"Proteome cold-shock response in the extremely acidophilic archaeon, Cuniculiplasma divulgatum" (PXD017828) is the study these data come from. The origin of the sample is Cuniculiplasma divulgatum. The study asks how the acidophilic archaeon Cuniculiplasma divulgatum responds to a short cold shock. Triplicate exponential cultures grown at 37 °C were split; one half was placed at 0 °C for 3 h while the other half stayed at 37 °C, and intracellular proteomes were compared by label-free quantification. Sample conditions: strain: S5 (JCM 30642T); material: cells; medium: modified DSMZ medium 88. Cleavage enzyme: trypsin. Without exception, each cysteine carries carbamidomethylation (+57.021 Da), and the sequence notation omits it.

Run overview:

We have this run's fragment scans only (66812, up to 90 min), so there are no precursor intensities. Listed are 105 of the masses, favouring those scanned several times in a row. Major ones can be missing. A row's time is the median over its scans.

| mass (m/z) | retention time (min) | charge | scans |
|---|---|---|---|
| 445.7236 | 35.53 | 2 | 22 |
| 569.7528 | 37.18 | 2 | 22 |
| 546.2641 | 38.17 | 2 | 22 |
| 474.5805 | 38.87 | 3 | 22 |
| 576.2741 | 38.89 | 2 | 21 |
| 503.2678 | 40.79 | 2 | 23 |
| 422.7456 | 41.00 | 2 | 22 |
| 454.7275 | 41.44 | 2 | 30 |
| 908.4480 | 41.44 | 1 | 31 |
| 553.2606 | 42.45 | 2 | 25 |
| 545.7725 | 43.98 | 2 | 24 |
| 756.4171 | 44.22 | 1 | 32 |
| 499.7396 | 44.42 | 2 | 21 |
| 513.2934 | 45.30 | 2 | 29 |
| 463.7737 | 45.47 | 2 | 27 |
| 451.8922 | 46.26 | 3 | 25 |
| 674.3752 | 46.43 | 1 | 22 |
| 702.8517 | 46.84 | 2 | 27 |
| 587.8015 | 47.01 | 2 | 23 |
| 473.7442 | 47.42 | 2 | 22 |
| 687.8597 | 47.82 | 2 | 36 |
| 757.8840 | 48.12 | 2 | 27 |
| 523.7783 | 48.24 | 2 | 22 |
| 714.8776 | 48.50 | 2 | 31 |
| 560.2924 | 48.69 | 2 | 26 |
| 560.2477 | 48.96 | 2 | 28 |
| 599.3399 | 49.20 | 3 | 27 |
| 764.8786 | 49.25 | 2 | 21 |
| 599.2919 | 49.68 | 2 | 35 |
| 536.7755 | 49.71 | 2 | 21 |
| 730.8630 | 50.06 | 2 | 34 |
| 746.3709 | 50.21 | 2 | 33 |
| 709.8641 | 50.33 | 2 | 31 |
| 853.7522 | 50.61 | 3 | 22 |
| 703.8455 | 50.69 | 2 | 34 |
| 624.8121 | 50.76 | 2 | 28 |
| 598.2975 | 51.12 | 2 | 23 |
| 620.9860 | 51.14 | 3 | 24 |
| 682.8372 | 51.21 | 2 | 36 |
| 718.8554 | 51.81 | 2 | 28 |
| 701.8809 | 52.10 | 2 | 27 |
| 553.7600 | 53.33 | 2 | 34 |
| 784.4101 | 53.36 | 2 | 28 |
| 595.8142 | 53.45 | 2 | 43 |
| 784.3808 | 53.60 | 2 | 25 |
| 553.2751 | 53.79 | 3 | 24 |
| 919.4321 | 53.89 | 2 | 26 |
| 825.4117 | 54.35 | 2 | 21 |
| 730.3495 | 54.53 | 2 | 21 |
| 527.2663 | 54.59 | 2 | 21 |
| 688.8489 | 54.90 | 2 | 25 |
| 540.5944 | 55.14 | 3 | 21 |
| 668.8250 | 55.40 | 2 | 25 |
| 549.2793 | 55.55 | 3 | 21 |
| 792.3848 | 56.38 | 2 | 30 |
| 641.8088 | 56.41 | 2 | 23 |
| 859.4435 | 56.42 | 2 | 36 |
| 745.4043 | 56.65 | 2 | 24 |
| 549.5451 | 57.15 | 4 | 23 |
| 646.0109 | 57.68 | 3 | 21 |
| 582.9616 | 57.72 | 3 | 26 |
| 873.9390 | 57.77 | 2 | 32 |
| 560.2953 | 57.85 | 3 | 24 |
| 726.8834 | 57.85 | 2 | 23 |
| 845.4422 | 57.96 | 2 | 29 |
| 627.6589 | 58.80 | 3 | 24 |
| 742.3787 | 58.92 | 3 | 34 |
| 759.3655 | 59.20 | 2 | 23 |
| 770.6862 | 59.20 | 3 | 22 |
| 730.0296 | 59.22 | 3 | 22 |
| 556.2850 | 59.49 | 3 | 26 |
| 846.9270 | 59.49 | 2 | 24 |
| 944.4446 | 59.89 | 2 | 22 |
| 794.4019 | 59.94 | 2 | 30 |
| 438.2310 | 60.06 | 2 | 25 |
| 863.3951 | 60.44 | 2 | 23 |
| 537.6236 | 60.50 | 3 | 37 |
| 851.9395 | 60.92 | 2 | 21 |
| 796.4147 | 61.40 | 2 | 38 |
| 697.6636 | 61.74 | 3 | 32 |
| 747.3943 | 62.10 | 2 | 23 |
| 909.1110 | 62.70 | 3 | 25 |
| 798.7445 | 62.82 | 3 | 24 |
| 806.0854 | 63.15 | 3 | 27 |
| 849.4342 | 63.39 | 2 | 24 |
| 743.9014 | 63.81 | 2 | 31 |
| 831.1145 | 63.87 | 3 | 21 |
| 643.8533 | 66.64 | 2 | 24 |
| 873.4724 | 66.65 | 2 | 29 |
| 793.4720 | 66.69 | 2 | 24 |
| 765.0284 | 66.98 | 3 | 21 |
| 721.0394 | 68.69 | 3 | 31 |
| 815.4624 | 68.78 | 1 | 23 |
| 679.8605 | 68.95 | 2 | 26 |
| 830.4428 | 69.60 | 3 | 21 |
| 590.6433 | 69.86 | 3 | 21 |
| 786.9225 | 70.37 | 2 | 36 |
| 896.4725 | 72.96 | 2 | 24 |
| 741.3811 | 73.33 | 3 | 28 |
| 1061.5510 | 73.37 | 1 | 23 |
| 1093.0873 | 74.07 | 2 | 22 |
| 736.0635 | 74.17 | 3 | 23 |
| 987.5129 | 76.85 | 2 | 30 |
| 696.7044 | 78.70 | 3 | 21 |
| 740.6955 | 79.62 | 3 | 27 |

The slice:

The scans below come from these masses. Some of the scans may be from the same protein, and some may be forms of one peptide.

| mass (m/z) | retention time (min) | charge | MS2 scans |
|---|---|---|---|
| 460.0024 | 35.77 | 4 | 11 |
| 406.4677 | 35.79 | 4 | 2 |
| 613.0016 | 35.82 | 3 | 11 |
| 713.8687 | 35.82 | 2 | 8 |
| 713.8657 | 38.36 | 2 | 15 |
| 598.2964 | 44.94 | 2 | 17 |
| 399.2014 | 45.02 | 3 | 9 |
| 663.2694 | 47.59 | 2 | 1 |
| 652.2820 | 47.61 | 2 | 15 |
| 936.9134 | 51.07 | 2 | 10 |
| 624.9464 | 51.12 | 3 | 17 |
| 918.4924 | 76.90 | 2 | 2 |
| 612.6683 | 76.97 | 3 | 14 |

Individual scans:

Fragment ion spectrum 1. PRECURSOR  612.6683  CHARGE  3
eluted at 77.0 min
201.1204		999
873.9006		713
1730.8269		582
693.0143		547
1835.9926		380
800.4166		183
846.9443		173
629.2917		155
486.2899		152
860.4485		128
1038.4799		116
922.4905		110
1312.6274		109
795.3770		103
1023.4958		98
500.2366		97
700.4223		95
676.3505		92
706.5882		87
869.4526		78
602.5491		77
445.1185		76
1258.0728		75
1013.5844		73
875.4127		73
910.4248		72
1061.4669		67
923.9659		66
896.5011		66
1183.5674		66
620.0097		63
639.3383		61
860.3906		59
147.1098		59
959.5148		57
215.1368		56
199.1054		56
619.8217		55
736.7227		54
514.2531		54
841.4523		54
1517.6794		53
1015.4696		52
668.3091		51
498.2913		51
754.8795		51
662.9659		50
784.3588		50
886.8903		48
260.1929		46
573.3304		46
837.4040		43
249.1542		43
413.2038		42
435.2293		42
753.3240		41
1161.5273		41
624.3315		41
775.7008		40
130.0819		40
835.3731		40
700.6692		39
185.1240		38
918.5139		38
Best hit: KYPAGFMDLITIPELK - 90%
Annotated peaks: y2 (260.1929); y4 (486.2899); y6 (700.4223); b7 (795.3770); b8 (910.4248); b9 (1023.4958); p (1835.9926)

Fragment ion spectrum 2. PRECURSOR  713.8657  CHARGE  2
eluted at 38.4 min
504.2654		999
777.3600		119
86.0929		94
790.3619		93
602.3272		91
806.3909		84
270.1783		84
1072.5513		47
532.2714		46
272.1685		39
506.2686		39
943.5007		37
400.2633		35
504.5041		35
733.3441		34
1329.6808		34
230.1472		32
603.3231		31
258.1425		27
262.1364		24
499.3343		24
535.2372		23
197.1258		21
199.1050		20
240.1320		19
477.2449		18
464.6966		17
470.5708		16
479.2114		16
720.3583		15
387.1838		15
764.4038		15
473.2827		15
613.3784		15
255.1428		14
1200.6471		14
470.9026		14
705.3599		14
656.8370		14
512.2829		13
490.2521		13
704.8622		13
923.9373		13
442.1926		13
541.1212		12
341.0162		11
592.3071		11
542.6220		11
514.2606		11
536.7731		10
Best hit: PEKEENSNVKPR - 90%
Annotated peaks: a2 (199.1050); y2-NH3 (255.1428); y2 (272.1685); y3 (400.2633); b8^2 (464.6966); y4 (499.3343); y9^2 (536.7731); y10-NH3^2 (592.3071); y5 (613.3784); y11-NH3^2 (656.8370); p-H2O^2 (704.8622); p-NH3^2 (705.3599); y8 (943.5007); y9 (1072.5513); y10 (1200.6471); y11 (1329.6808)

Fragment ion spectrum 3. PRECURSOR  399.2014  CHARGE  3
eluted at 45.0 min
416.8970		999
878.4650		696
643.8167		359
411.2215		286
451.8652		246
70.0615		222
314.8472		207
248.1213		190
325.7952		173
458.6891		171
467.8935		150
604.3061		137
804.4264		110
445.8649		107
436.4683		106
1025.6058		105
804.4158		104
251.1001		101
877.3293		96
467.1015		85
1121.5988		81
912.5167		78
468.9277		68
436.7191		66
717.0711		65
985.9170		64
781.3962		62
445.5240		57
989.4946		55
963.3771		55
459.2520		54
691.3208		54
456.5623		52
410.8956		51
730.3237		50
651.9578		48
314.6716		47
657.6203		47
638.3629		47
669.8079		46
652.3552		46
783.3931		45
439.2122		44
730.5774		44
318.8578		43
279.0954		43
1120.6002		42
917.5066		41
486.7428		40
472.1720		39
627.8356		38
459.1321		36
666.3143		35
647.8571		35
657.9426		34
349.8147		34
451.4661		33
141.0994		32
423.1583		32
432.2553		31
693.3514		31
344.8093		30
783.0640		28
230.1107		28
Best hit: DYLSLGDKER - 90%
Annotated peaks: a2 (251.1001); b2 (279.0954); y3 (432.2553); y8^2 (459.2520); y5 (604.3061); y7 (804.4158); y8 (917.5066)

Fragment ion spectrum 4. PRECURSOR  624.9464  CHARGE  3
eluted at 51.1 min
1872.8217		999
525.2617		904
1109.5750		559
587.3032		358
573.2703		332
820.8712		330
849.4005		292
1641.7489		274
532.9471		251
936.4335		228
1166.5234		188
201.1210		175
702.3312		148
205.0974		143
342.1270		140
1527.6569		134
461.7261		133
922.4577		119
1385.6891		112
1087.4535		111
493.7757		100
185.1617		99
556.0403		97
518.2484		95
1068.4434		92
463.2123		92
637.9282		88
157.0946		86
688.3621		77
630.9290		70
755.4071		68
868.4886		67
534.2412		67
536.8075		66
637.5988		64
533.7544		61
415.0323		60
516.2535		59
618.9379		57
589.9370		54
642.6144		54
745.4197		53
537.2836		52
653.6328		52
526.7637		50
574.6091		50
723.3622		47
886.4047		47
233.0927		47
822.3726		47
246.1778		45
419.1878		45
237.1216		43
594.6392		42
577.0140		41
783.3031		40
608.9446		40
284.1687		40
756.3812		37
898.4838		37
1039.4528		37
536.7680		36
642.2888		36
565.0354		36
Best hit: TMIACHDGYTFISDNK - 90%
Annotated peaks: a2 (205.0974); b2 (233.0927); y4 (463.2123); p-H2O^3 (618.9379); y6 (723.3622); y14^2 (820.8712); y15^2 (886.4047); y13 (1527.6569); p (1872.8217)

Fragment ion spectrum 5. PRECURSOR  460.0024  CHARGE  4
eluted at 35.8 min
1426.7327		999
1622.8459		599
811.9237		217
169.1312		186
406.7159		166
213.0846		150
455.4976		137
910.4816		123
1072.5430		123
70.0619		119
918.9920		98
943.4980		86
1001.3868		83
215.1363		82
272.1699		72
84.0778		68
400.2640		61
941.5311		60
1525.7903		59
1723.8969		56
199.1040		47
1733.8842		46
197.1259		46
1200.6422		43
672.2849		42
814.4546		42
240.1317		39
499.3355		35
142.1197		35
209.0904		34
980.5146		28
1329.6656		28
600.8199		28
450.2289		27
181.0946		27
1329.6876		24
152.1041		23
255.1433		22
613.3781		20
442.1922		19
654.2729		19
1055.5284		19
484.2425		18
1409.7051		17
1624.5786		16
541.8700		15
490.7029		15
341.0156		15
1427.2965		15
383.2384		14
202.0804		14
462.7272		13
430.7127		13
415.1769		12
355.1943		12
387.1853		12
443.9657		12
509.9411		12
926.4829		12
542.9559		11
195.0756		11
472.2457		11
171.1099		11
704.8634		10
Against scan 2, the neutral mass is about 410.26 Da heavier. Recurring here: that scan's y2, y3, y4, y5, y8, y9, y10 and y11.
Best hit: LTPVPEKEENSNVKPR - 99%
Annotated peaks: b2-H2O (197.1259); int(NS) (202.0804); b2 (215.1363); y2-NH3 (255.1433); y2 (272.1699); y3-NH3 (383.2384); int(EKE) (387.1853); y3 (400.2640); p-H2O^4 (455.4976); y8^2 (472.2457); int(PEKE) (484.2425); y4 (499.3355); y10^2 (600.8199); y5 (613.3781); y12-H2O^2 (704.8634); y14^2 (811.9237); y7 (814.4546); p^2 (918.9920); y8-NH3 (926.4829); y8 (943.4980); y9-NH3 (1055.5284); y9 (1072.5430); y10 (1200.6422); y11 (1329.6656); y12-NH3 (1409.7051); y12 (1426.7327); y13 (1525.7903); y14 (1622.8459); y15 (1723.8969)

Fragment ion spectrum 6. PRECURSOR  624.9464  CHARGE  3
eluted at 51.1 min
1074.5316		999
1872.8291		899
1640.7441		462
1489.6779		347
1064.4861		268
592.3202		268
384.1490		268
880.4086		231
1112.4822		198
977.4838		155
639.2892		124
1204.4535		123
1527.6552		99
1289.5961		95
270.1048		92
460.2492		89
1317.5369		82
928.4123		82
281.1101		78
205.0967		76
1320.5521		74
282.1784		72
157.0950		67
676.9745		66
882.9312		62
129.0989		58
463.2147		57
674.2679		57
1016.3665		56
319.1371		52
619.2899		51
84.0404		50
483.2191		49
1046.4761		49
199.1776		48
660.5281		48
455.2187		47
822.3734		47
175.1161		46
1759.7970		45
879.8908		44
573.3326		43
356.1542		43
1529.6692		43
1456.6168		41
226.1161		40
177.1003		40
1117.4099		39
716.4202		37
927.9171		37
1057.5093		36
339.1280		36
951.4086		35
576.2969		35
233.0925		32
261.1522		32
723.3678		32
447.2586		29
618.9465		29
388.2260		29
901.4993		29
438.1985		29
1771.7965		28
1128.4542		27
The same precursor as scan 4 and at about the same time. Shared peaks include that scan's b2, y4, y6 and y13.
Best hit: TMIACHDGYTFISDNK - 90%
Annotated peaks: a2 (205.0967); b2 (233.0925); y2 (261.1522); y4 (463.2147); y5 (576.2969); p-H2O^3 (618.9465); y6 (723.3678); y12 (1456.6168); y13 (1527.6552); y14 (1640.7441); y15 (1771.7965); p (1872.8291)

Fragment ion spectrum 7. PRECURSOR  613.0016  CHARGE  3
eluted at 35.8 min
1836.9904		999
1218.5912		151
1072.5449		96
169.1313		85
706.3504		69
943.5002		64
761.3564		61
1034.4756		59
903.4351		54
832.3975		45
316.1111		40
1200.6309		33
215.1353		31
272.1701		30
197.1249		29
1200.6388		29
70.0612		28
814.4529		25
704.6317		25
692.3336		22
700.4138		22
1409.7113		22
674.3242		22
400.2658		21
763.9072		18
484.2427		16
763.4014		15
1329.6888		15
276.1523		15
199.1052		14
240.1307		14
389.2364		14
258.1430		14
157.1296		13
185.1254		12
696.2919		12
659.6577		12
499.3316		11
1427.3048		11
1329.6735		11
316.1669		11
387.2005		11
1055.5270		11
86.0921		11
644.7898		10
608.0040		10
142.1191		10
Same neutral mass as scan 5, at another charge and at about the same time. Recurring here: scan 5's y2, y3, y4, y7, y8, y9, y10 and y11.
Best hit: LTPVPEKEENSNVKPR - 99%
Annotated peaks: b2-H2O (197.1249); b2 (215.1353); y2 (272.1701); y3 (400.2658); y4 (499.3316); y6 (700.4138); y13^2 (763.4014); y13^2 iso1 (763.9072); y7 (814.4529); y8 (943.5002); y9-NH3 (1055.5270); y9 (1072.5449); y10 (1200.6309); y11 (1329.6735); y12-NH3 (1409.7113)

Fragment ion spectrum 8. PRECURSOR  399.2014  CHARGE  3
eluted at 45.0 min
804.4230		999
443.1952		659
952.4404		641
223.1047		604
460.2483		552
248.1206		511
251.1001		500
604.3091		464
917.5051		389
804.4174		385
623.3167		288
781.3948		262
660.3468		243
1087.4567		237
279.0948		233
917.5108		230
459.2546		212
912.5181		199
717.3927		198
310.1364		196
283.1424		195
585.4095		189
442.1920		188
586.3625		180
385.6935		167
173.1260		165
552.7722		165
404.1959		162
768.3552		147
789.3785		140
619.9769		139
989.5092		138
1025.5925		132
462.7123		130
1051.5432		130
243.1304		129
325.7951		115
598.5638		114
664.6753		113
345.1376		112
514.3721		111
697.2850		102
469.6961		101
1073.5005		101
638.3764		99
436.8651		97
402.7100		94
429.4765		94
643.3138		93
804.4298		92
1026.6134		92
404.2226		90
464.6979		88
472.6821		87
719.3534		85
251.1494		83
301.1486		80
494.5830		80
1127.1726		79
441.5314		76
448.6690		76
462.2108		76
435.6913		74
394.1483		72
Same precursor as scan 3 and at about the same time. Shared peaks include scan 3's b2, y5, y7, y8 and y8^2.
Best hit: DYLSLGDKER - 90%
Annotated peaks: a2 (251.1001); b2 (279.0948); int(GDK) (301.1486); y7^2 (402.7100); y8^2 (459.2546); y5 (604.3091); y6 (717.3927); y7 (804.4230); y8 (917.5051)

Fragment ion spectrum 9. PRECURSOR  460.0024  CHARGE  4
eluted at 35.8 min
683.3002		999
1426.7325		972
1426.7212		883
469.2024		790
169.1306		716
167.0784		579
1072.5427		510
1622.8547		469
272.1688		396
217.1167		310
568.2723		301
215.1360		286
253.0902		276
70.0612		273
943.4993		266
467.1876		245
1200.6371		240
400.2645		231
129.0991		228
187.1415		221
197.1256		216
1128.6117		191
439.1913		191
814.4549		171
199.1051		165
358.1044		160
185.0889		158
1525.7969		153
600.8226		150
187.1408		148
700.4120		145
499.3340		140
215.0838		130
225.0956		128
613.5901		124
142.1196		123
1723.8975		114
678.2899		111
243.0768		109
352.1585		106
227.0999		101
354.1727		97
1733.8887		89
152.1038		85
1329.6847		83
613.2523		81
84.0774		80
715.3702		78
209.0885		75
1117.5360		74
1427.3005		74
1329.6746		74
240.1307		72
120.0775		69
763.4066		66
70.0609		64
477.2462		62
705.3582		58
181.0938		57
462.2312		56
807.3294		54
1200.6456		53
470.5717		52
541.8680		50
Same precursor as scan 5 and at about the same time. Recurring here: that scan's y9, y10, y10^2, y11, y12, y13, y14 and y15.
Best hit: LTPVPEKEENSNVKPR - 99%
Annotated peaks: a2 (187.1415); b2-H2O (197.1256); b2 (215.1360); y2 (272.1688); y3 (400.2645); y4 (499.3340); y10^2 (600.8226); y6 (700.4120); y12-NH3^2 (705.3582); y13^2 (763.4066); y7 (814.4549); y8 (943.4993); y9 (1072.5427); y10 (1200.6371); y11 (1329.6746); y12 (1426.7325); y13 (1525.7969); y14 (1622.8547); y15 (1723.8975)

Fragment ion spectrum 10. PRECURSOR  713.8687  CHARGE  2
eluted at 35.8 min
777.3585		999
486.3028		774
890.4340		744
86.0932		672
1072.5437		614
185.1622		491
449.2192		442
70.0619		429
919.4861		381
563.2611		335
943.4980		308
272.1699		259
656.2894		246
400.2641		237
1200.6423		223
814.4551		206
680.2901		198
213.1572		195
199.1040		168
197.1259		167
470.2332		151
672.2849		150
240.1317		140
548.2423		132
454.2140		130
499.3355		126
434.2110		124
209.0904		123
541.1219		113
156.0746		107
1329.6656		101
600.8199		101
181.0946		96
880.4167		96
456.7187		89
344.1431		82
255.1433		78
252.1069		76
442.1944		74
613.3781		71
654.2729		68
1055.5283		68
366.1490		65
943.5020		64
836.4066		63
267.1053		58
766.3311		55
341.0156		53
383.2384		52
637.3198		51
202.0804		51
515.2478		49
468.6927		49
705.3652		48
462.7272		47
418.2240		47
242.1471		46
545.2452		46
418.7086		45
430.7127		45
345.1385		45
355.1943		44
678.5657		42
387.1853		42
The same precursor as scan 2, but 3 min earlier. The peaks in common include that scan's y2, y3, y4, y5, y8, y9, y10 and y11.
Best hit: PEKEENSNVKPR - 99%
Annotated peaks: a2 (199.1040); b2-H2O (209.0904); y2-NH3 (255.1433); y2 (272.1699); b3 (355.1943); y3-NH3 (383.2384); int(EKE) (387.1853); y3 (400.2641); y4 (499.3355); y10^2 (600.8199); y5 (613.3781); p-NH3^2 (705.3652); y7 (814.4551); y8 (943.4980); y9-NH3 (1055.5283); y9 (1072.5437); y10 (1200.6423); y11 (1329.6656)

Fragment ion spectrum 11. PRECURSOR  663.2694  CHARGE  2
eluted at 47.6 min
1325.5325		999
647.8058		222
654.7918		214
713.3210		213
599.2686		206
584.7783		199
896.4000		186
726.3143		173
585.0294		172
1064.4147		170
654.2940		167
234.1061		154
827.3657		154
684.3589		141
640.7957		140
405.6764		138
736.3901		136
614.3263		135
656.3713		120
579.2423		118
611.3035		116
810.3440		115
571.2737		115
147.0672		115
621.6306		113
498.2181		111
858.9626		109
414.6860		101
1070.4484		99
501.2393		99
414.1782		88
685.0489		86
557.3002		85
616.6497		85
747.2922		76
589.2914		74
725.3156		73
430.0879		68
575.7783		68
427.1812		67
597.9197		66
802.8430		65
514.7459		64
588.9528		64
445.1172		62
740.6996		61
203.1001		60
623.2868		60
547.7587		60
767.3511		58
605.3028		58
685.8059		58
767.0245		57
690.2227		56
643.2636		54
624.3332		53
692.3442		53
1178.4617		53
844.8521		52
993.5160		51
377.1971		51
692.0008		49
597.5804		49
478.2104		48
Best hit: FNSTEFTGGESQ, carrying a sodium ion in place of a proton (+21.982 Da) at an undetermined site - 40%
Annotated peaks: y2 (234.1061); b5 (579.2423); b6 (726.3143); y7 (747.2922); b7-NH3 (810.3440); b7 (827.3657); y10 (1064.4147); y11 (1178.4617); p (1325.5325)

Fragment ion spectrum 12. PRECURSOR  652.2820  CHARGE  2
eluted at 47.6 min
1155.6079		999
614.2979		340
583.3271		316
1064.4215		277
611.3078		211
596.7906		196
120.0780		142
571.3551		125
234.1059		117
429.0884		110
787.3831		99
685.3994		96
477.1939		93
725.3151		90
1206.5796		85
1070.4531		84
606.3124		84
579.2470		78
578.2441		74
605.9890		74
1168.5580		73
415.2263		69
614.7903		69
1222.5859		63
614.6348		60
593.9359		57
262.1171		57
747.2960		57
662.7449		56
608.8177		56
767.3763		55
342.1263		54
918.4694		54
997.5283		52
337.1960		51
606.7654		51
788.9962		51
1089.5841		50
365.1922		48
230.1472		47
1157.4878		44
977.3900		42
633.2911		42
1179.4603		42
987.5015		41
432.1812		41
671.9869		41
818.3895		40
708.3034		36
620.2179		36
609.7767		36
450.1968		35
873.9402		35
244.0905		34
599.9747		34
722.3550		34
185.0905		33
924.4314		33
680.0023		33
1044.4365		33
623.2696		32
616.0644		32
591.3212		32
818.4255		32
Best hit: FNSTEFTGGESQ - 90%
Annotated peaks: imm F (120.0780); y2 (234.1059); b2 (262.1171); b4-H2O (432.1812); b4 (450.1968); y5 (477.1939); y6 (578.2441); b5 (579.2470); b6-H2O (708.3034); y7 (725.3151); b10 (1070.4531); b11 (1157.4878)

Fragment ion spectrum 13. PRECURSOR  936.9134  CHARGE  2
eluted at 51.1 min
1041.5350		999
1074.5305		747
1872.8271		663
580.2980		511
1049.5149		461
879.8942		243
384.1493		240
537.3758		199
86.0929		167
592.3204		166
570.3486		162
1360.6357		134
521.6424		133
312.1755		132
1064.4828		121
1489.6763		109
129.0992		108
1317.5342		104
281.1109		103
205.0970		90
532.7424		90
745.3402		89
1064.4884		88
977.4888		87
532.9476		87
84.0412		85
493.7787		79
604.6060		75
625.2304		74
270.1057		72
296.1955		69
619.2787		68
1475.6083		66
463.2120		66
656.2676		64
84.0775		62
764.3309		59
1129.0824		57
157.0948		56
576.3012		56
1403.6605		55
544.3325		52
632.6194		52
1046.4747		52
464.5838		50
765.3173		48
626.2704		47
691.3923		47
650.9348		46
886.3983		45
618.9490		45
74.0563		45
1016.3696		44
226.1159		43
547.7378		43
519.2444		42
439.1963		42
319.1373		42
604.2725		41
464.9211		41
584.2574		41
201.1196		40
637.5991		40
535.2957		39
Best hit: TMIACHDGYTFISDNK - 90%
Annotated peaks: a2 (205.0970); y4 (463.2120); y5 (576.3012); y13^2 (764.3309); y15^2 (886.3983); p (1872.8271)

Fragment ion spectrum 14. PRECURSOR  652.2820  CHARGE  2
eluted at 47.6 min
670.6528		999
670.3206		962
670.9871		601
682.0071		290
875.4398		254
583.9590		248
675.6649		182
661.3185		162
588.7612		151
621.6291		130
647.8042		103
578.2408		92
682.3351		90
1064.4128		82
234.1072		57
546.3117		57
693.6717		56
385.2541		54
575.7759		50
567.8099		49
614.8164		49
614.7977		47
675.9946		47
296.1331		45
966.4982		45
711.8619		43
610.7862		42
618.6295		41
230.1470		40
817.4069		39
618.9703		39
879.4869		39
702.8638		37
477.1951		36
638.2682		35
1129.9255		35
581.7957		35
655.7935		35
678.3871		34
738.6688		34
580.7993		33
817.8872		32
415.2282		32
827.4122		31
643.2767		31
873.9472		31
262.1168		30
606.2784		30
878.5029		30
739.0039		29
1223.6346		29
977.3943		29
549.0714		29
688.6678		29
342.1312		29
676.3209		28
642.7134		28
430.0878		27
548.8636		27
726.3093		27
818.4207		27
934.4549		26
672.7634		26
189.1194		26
Same precursor as scan 12 and at about the same time. Recurring here: scan 12's b2, y2, y5 and y6.
Best hit: FNSTEFTGGESQ - 90%
Annotated peaks: y2 (234.1072); b2 (262.1168); y5 (477.1951); y6 (578.2408); p-H2O^2 (643.2767); b6 (726.3093)

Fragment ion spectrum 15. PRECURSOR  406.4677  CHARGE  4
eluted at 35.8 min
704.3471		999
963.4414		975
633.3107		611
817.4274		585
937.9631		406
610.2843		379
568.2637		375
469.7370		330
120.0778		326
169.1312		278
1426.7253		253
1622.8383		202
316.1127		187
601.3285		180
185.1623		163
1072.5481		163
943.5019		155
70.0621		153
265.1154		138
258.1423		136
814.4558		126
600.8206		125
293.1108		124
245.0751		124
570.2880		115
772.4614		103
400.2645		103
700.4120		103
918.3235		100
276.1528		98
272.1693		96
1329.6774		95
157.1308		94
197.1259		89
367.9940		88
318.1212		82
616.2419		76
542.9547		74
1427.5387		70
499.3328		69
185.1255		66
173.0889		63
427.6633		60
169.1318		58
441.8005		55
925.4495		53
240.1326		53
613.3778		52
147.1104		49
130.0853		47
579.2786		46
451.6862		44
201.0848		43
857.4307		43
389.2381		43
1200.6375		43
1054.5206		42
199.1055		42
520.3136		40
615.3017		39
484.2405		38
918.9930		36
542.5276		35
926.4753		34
Compared with scan 10, this peptide measures about 196.12 Da heavier. The peaks in common include that scan's y4, y5, y7, y8, y9, y10, y10^2 and y11.
Best hit: PVPEKEENSNVKPR - 99%
Annotated peaks: a2 (169.1318); b2 (197.1259); y2 (272.1693); y3 (400.2645); y4 (499.3328); y10^2 (600.8206); y5 (613.3778); y6 (700.4120); y7 (814.4558); y8-NH3 (926.4753); y8 (943.5019); y9-H2O (1054.5206); y9 (1072.5481); y10 (1200.6375); y11 (1329.6774); y12 (1426.7253)

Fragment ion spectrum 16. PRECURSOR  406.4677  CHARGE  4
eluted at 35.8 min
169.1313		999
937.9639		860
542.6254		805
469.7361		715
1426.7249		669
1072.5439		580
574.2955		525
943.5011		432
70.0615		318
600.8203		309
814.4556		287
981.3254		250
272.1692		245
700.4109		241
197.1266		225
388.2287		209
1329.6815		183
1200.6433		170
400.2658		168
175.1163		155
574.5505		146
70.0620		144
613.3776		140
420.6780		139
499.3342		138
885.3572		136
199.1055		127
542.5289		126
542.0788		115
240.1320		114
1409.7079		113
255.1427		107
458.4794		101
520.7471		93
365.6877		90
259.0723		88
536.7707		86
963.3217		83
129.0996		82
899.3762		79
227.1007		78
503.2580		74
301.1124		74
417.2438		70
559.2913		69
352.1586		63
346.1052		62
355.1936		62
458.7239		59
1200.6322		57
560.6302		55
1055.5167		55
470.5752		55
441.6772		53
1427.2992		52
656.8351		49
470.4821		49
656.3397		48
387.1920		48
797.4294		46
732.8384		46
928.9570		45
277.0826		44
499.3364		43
The same precursor as scan 15 and at about the same time. The peaks in common include that scan's y6, y7, y8, y9, y10, y10^2, y11 and y12.
Best hit: PVPEKEENSNVKPR - 99%
Annotated peaks: a2 (169.1313); y1 (175.1163); b2 (197.1266); int(PE-CO) (199.1055); int(PE) (227.1007); y2-NH3 (255.1427); y2 (272.1692); y3 (400.2658); y4 (499.3342); y9^2 (536.7707); y10^2 (600.8203); y5 (613.3776); y11-H2O^2 (656.3397); y11-NH3^2 (656.8351); y6 (700.4109); y7-NH3 (797.4294); y7 (814.4556); y8 (943.5011); y9-NH3 (1055.5167); y9 (1072.5439); y10 (1200.6322); y11 (1329.6815); y12-NH3 (1409.7079); y12 (1426.7249)

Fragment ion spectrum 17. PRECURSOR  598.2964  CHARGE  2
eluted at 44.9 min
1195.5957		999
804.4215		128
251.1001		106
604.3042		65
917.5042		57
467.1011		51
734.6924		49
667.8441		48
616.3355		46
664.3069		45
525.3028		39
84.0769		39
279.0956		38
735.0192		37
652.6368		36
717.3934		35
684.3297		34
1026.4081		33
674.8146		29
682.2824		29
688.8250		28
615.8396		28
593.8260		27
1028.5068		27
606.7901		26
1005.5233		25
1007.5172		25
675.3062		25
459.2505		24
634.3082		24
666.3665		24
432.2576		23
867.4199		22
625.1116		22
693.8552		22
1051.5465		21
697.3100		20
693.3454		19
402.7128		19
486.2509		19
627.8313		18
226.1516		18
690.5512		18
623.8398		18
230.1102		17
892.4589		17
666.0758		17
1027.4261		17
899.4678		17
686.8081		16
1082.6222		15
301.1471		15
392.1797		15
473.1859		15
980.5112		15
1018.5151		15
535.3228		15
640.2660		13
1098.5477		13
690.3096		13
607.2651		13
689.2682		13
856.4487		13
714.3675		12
The same neutral mass as scan 3, in a different charge state and at about the same time. Shared peaks include that scan's b2, y3, y5, y7, y8 and y8^2.
Best hit: DYLSLGDKER - 90%
Annotated peaks: a2 (251.1001); b2 (279.0956); b3 (392.1797); y7^2 (402.7128); y3 (432.2576); y8^2 (459.2505); y5 (604.3042); y6 (717.3934); y7 (804.4215); y8 (917.5042); p (1195.5957)

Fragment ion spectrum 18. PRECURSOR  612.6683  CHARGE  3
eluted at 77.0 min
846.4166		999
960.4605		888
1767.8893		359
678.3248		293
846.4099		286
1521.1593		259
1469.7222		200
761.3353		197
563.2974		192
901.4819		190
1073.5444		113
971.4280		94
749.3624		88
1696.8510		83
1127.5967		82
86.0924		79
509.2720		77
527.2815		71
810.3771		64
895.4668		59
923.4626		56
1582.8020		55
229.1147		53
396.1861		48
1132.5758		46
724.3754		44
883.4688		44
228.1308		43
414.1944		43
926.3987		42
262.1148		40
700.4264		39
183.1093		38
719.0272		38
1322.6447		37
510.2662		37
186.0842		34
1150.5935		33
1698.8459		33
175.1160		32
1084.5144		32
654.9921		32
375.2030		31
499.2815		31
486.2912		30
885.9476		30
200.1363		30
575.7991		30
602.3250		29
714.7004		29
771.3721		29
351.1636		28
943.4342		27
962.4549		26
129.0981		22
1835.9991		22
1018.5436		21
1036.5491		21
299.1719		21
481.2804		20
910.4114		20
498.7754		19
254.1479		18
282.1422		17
The same precursor as scan 1 and at about the same time. Recurring here: that scan's b8, y4 and y6.
Best hit: KYPAGFMDLITIPELK - 90%
Annotated peaks: y4 (486.2912); y6 (700.4264); b13^2 (724.3754); b8 (910.4114); p (1835.9991)

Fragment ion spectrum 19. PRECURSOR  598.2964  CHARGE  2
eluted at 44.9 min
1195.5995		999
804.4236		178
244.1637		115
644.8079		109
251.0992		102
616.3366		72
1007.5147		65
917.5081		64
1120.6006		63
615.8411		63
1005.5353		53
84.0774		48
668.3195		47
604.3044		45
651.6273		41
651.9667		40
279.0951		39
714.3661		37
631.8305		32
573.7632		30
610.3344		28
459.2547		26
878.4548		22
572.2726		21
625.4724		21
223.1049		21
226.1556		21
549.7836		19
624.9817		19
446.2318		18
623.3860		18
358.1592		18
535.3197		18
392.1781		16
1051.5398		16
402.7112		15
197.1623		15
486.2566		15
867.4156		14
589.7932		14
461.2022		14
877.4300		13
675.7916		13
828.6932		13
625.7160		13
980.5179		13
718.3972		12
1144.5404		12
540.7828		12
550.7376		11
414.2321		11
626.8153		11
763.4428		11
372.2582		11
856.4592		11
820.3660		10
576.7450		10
The same precursor as scan 17 and at about the same time. Shared peaks include scan 17's b2, b3, y5, y7, y7^2, y8 and y8^2.
Best hit: DYLSLGDKER - 90%
Annotated peaks: a2 (251.0992); b2 (279.0951); b3 (392.1781); y7^2 (402.7112); y8^2 (459.2547); b4-H2O (461.2022); y9^2 (540.7828); p-NH3^2 (589.7932); y5 (604.3044); y7 (804.4236); y8 (917.5081)

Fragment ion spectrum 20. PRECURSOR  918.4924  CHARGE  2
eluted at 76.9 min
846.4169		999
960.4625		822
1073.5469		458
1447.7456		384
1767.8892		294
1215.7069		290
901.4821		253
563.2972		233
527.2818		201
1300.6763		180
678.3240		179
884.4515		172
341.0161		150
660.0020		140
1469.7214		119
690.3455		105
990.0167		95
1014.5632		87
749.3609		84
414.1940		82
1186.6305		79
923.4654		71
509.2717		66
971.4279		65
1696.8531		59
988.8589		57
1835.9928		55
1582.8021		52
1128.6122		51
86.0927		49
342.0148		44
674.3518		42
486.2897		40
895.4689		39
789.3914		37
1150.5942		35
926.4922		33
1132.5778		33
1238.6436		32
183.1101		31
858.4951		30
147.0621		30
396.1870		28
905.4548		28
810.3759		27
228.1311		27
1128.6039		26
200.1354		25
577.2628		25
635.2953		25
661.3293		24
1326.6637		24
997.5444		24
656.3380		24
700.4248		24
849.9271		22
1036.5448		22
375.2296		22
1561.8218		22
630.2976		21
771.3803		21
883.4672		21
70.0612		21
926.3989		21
Best hit: KYPAGFMDLITIPELK - 60%
Annotated peaks: y4 (486.2897); y6 (700.4248); b13 (1447.7456); p (1835.9928)

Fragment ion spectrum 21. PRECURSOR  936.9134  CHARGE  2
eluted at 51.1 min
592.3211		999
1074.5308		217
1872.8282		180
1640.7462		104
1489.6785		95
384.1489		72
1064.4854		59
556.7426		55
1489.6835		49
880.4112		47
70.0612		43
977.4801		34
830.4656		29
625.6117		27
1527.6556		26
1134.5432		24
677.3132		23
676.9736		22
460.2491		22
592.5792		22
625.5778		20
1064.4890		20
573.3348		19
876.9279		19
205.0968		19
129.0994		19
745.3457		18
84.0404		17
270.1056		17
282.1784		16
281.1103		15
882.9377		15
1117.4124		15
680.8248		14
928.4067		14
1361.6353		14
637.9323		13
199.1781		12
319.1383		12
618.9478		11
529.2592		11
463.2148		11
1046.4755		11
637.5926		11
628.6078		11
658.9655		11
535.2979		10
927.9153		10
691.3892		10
Same neutral mass as scan 6, at another charge and at about the same time. Recurring here: that scan's y4, y13 and y14.
Best hit: TMIACHDGYTFISDNK - 60%
Annotated peaks: a2 (205.0968); y4 (463.2148); p-H2O^2 (927.9153); p-NH3^2 (928.4067); y13 (1527.6556); y14 (1640.7462); p (1872.8282)

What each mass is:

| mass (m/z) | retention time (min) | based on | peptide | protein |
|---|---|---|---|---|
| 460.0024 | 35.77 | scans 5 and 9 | LTPVPEKEENSNVKPR | rps4e |
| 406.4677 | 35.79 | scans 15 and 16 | PVPEKEENSNVKPR | rps4e |
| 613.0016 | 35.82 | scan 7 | LTPVPEKEENSNVKPR | rps4e |
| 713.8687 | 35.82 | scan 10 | PEKEENSNVKPR | rps4e |
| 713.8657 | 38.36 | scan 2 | PEKEENSNVKPR | rps4e |
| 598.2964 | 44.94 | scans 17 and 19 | DYLSLGDKER | rps4e |
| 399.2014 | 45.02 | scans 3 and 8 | DYLSLGDKER | rps4e |
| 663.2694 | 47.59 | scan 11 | FNSTEFTGGESQ + a sodium ion in place of a proton (+21.982 Da) (site open) (only a guess) | rps4e, if the peptide is right |
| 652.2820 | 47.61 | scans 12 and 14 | FNSTEFTGGESQ | rps4e |
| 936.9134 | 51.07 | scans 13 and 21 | TMIACHDGYTFISDNK | rps4e |
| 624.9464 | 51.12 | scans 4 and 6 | TMIACHDGYTFISDNK | rps4e |
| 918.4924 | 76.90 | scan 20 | KYPAGFMDLITIPELK (uncertain) | rps4e, if the peptide is right |
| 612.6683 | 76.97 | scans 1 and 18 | KYPAGFMDLITIPELK | rps4e |

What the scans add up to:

- Scans 1, 2, 3, 4, 5, 6, 7, 8, 9, 10, 12, 13, 14, 15, 16, 17, 18 and 19: 7 peptides of Small ribosomal subunit protein eS4 (rps4e, A0A1N5VXM9). These scans cover residues 46-55, 77-92, 105-120, 133-148 and 226-237 of its 237 residues. Scans 11, 20 and 21 may belong here too.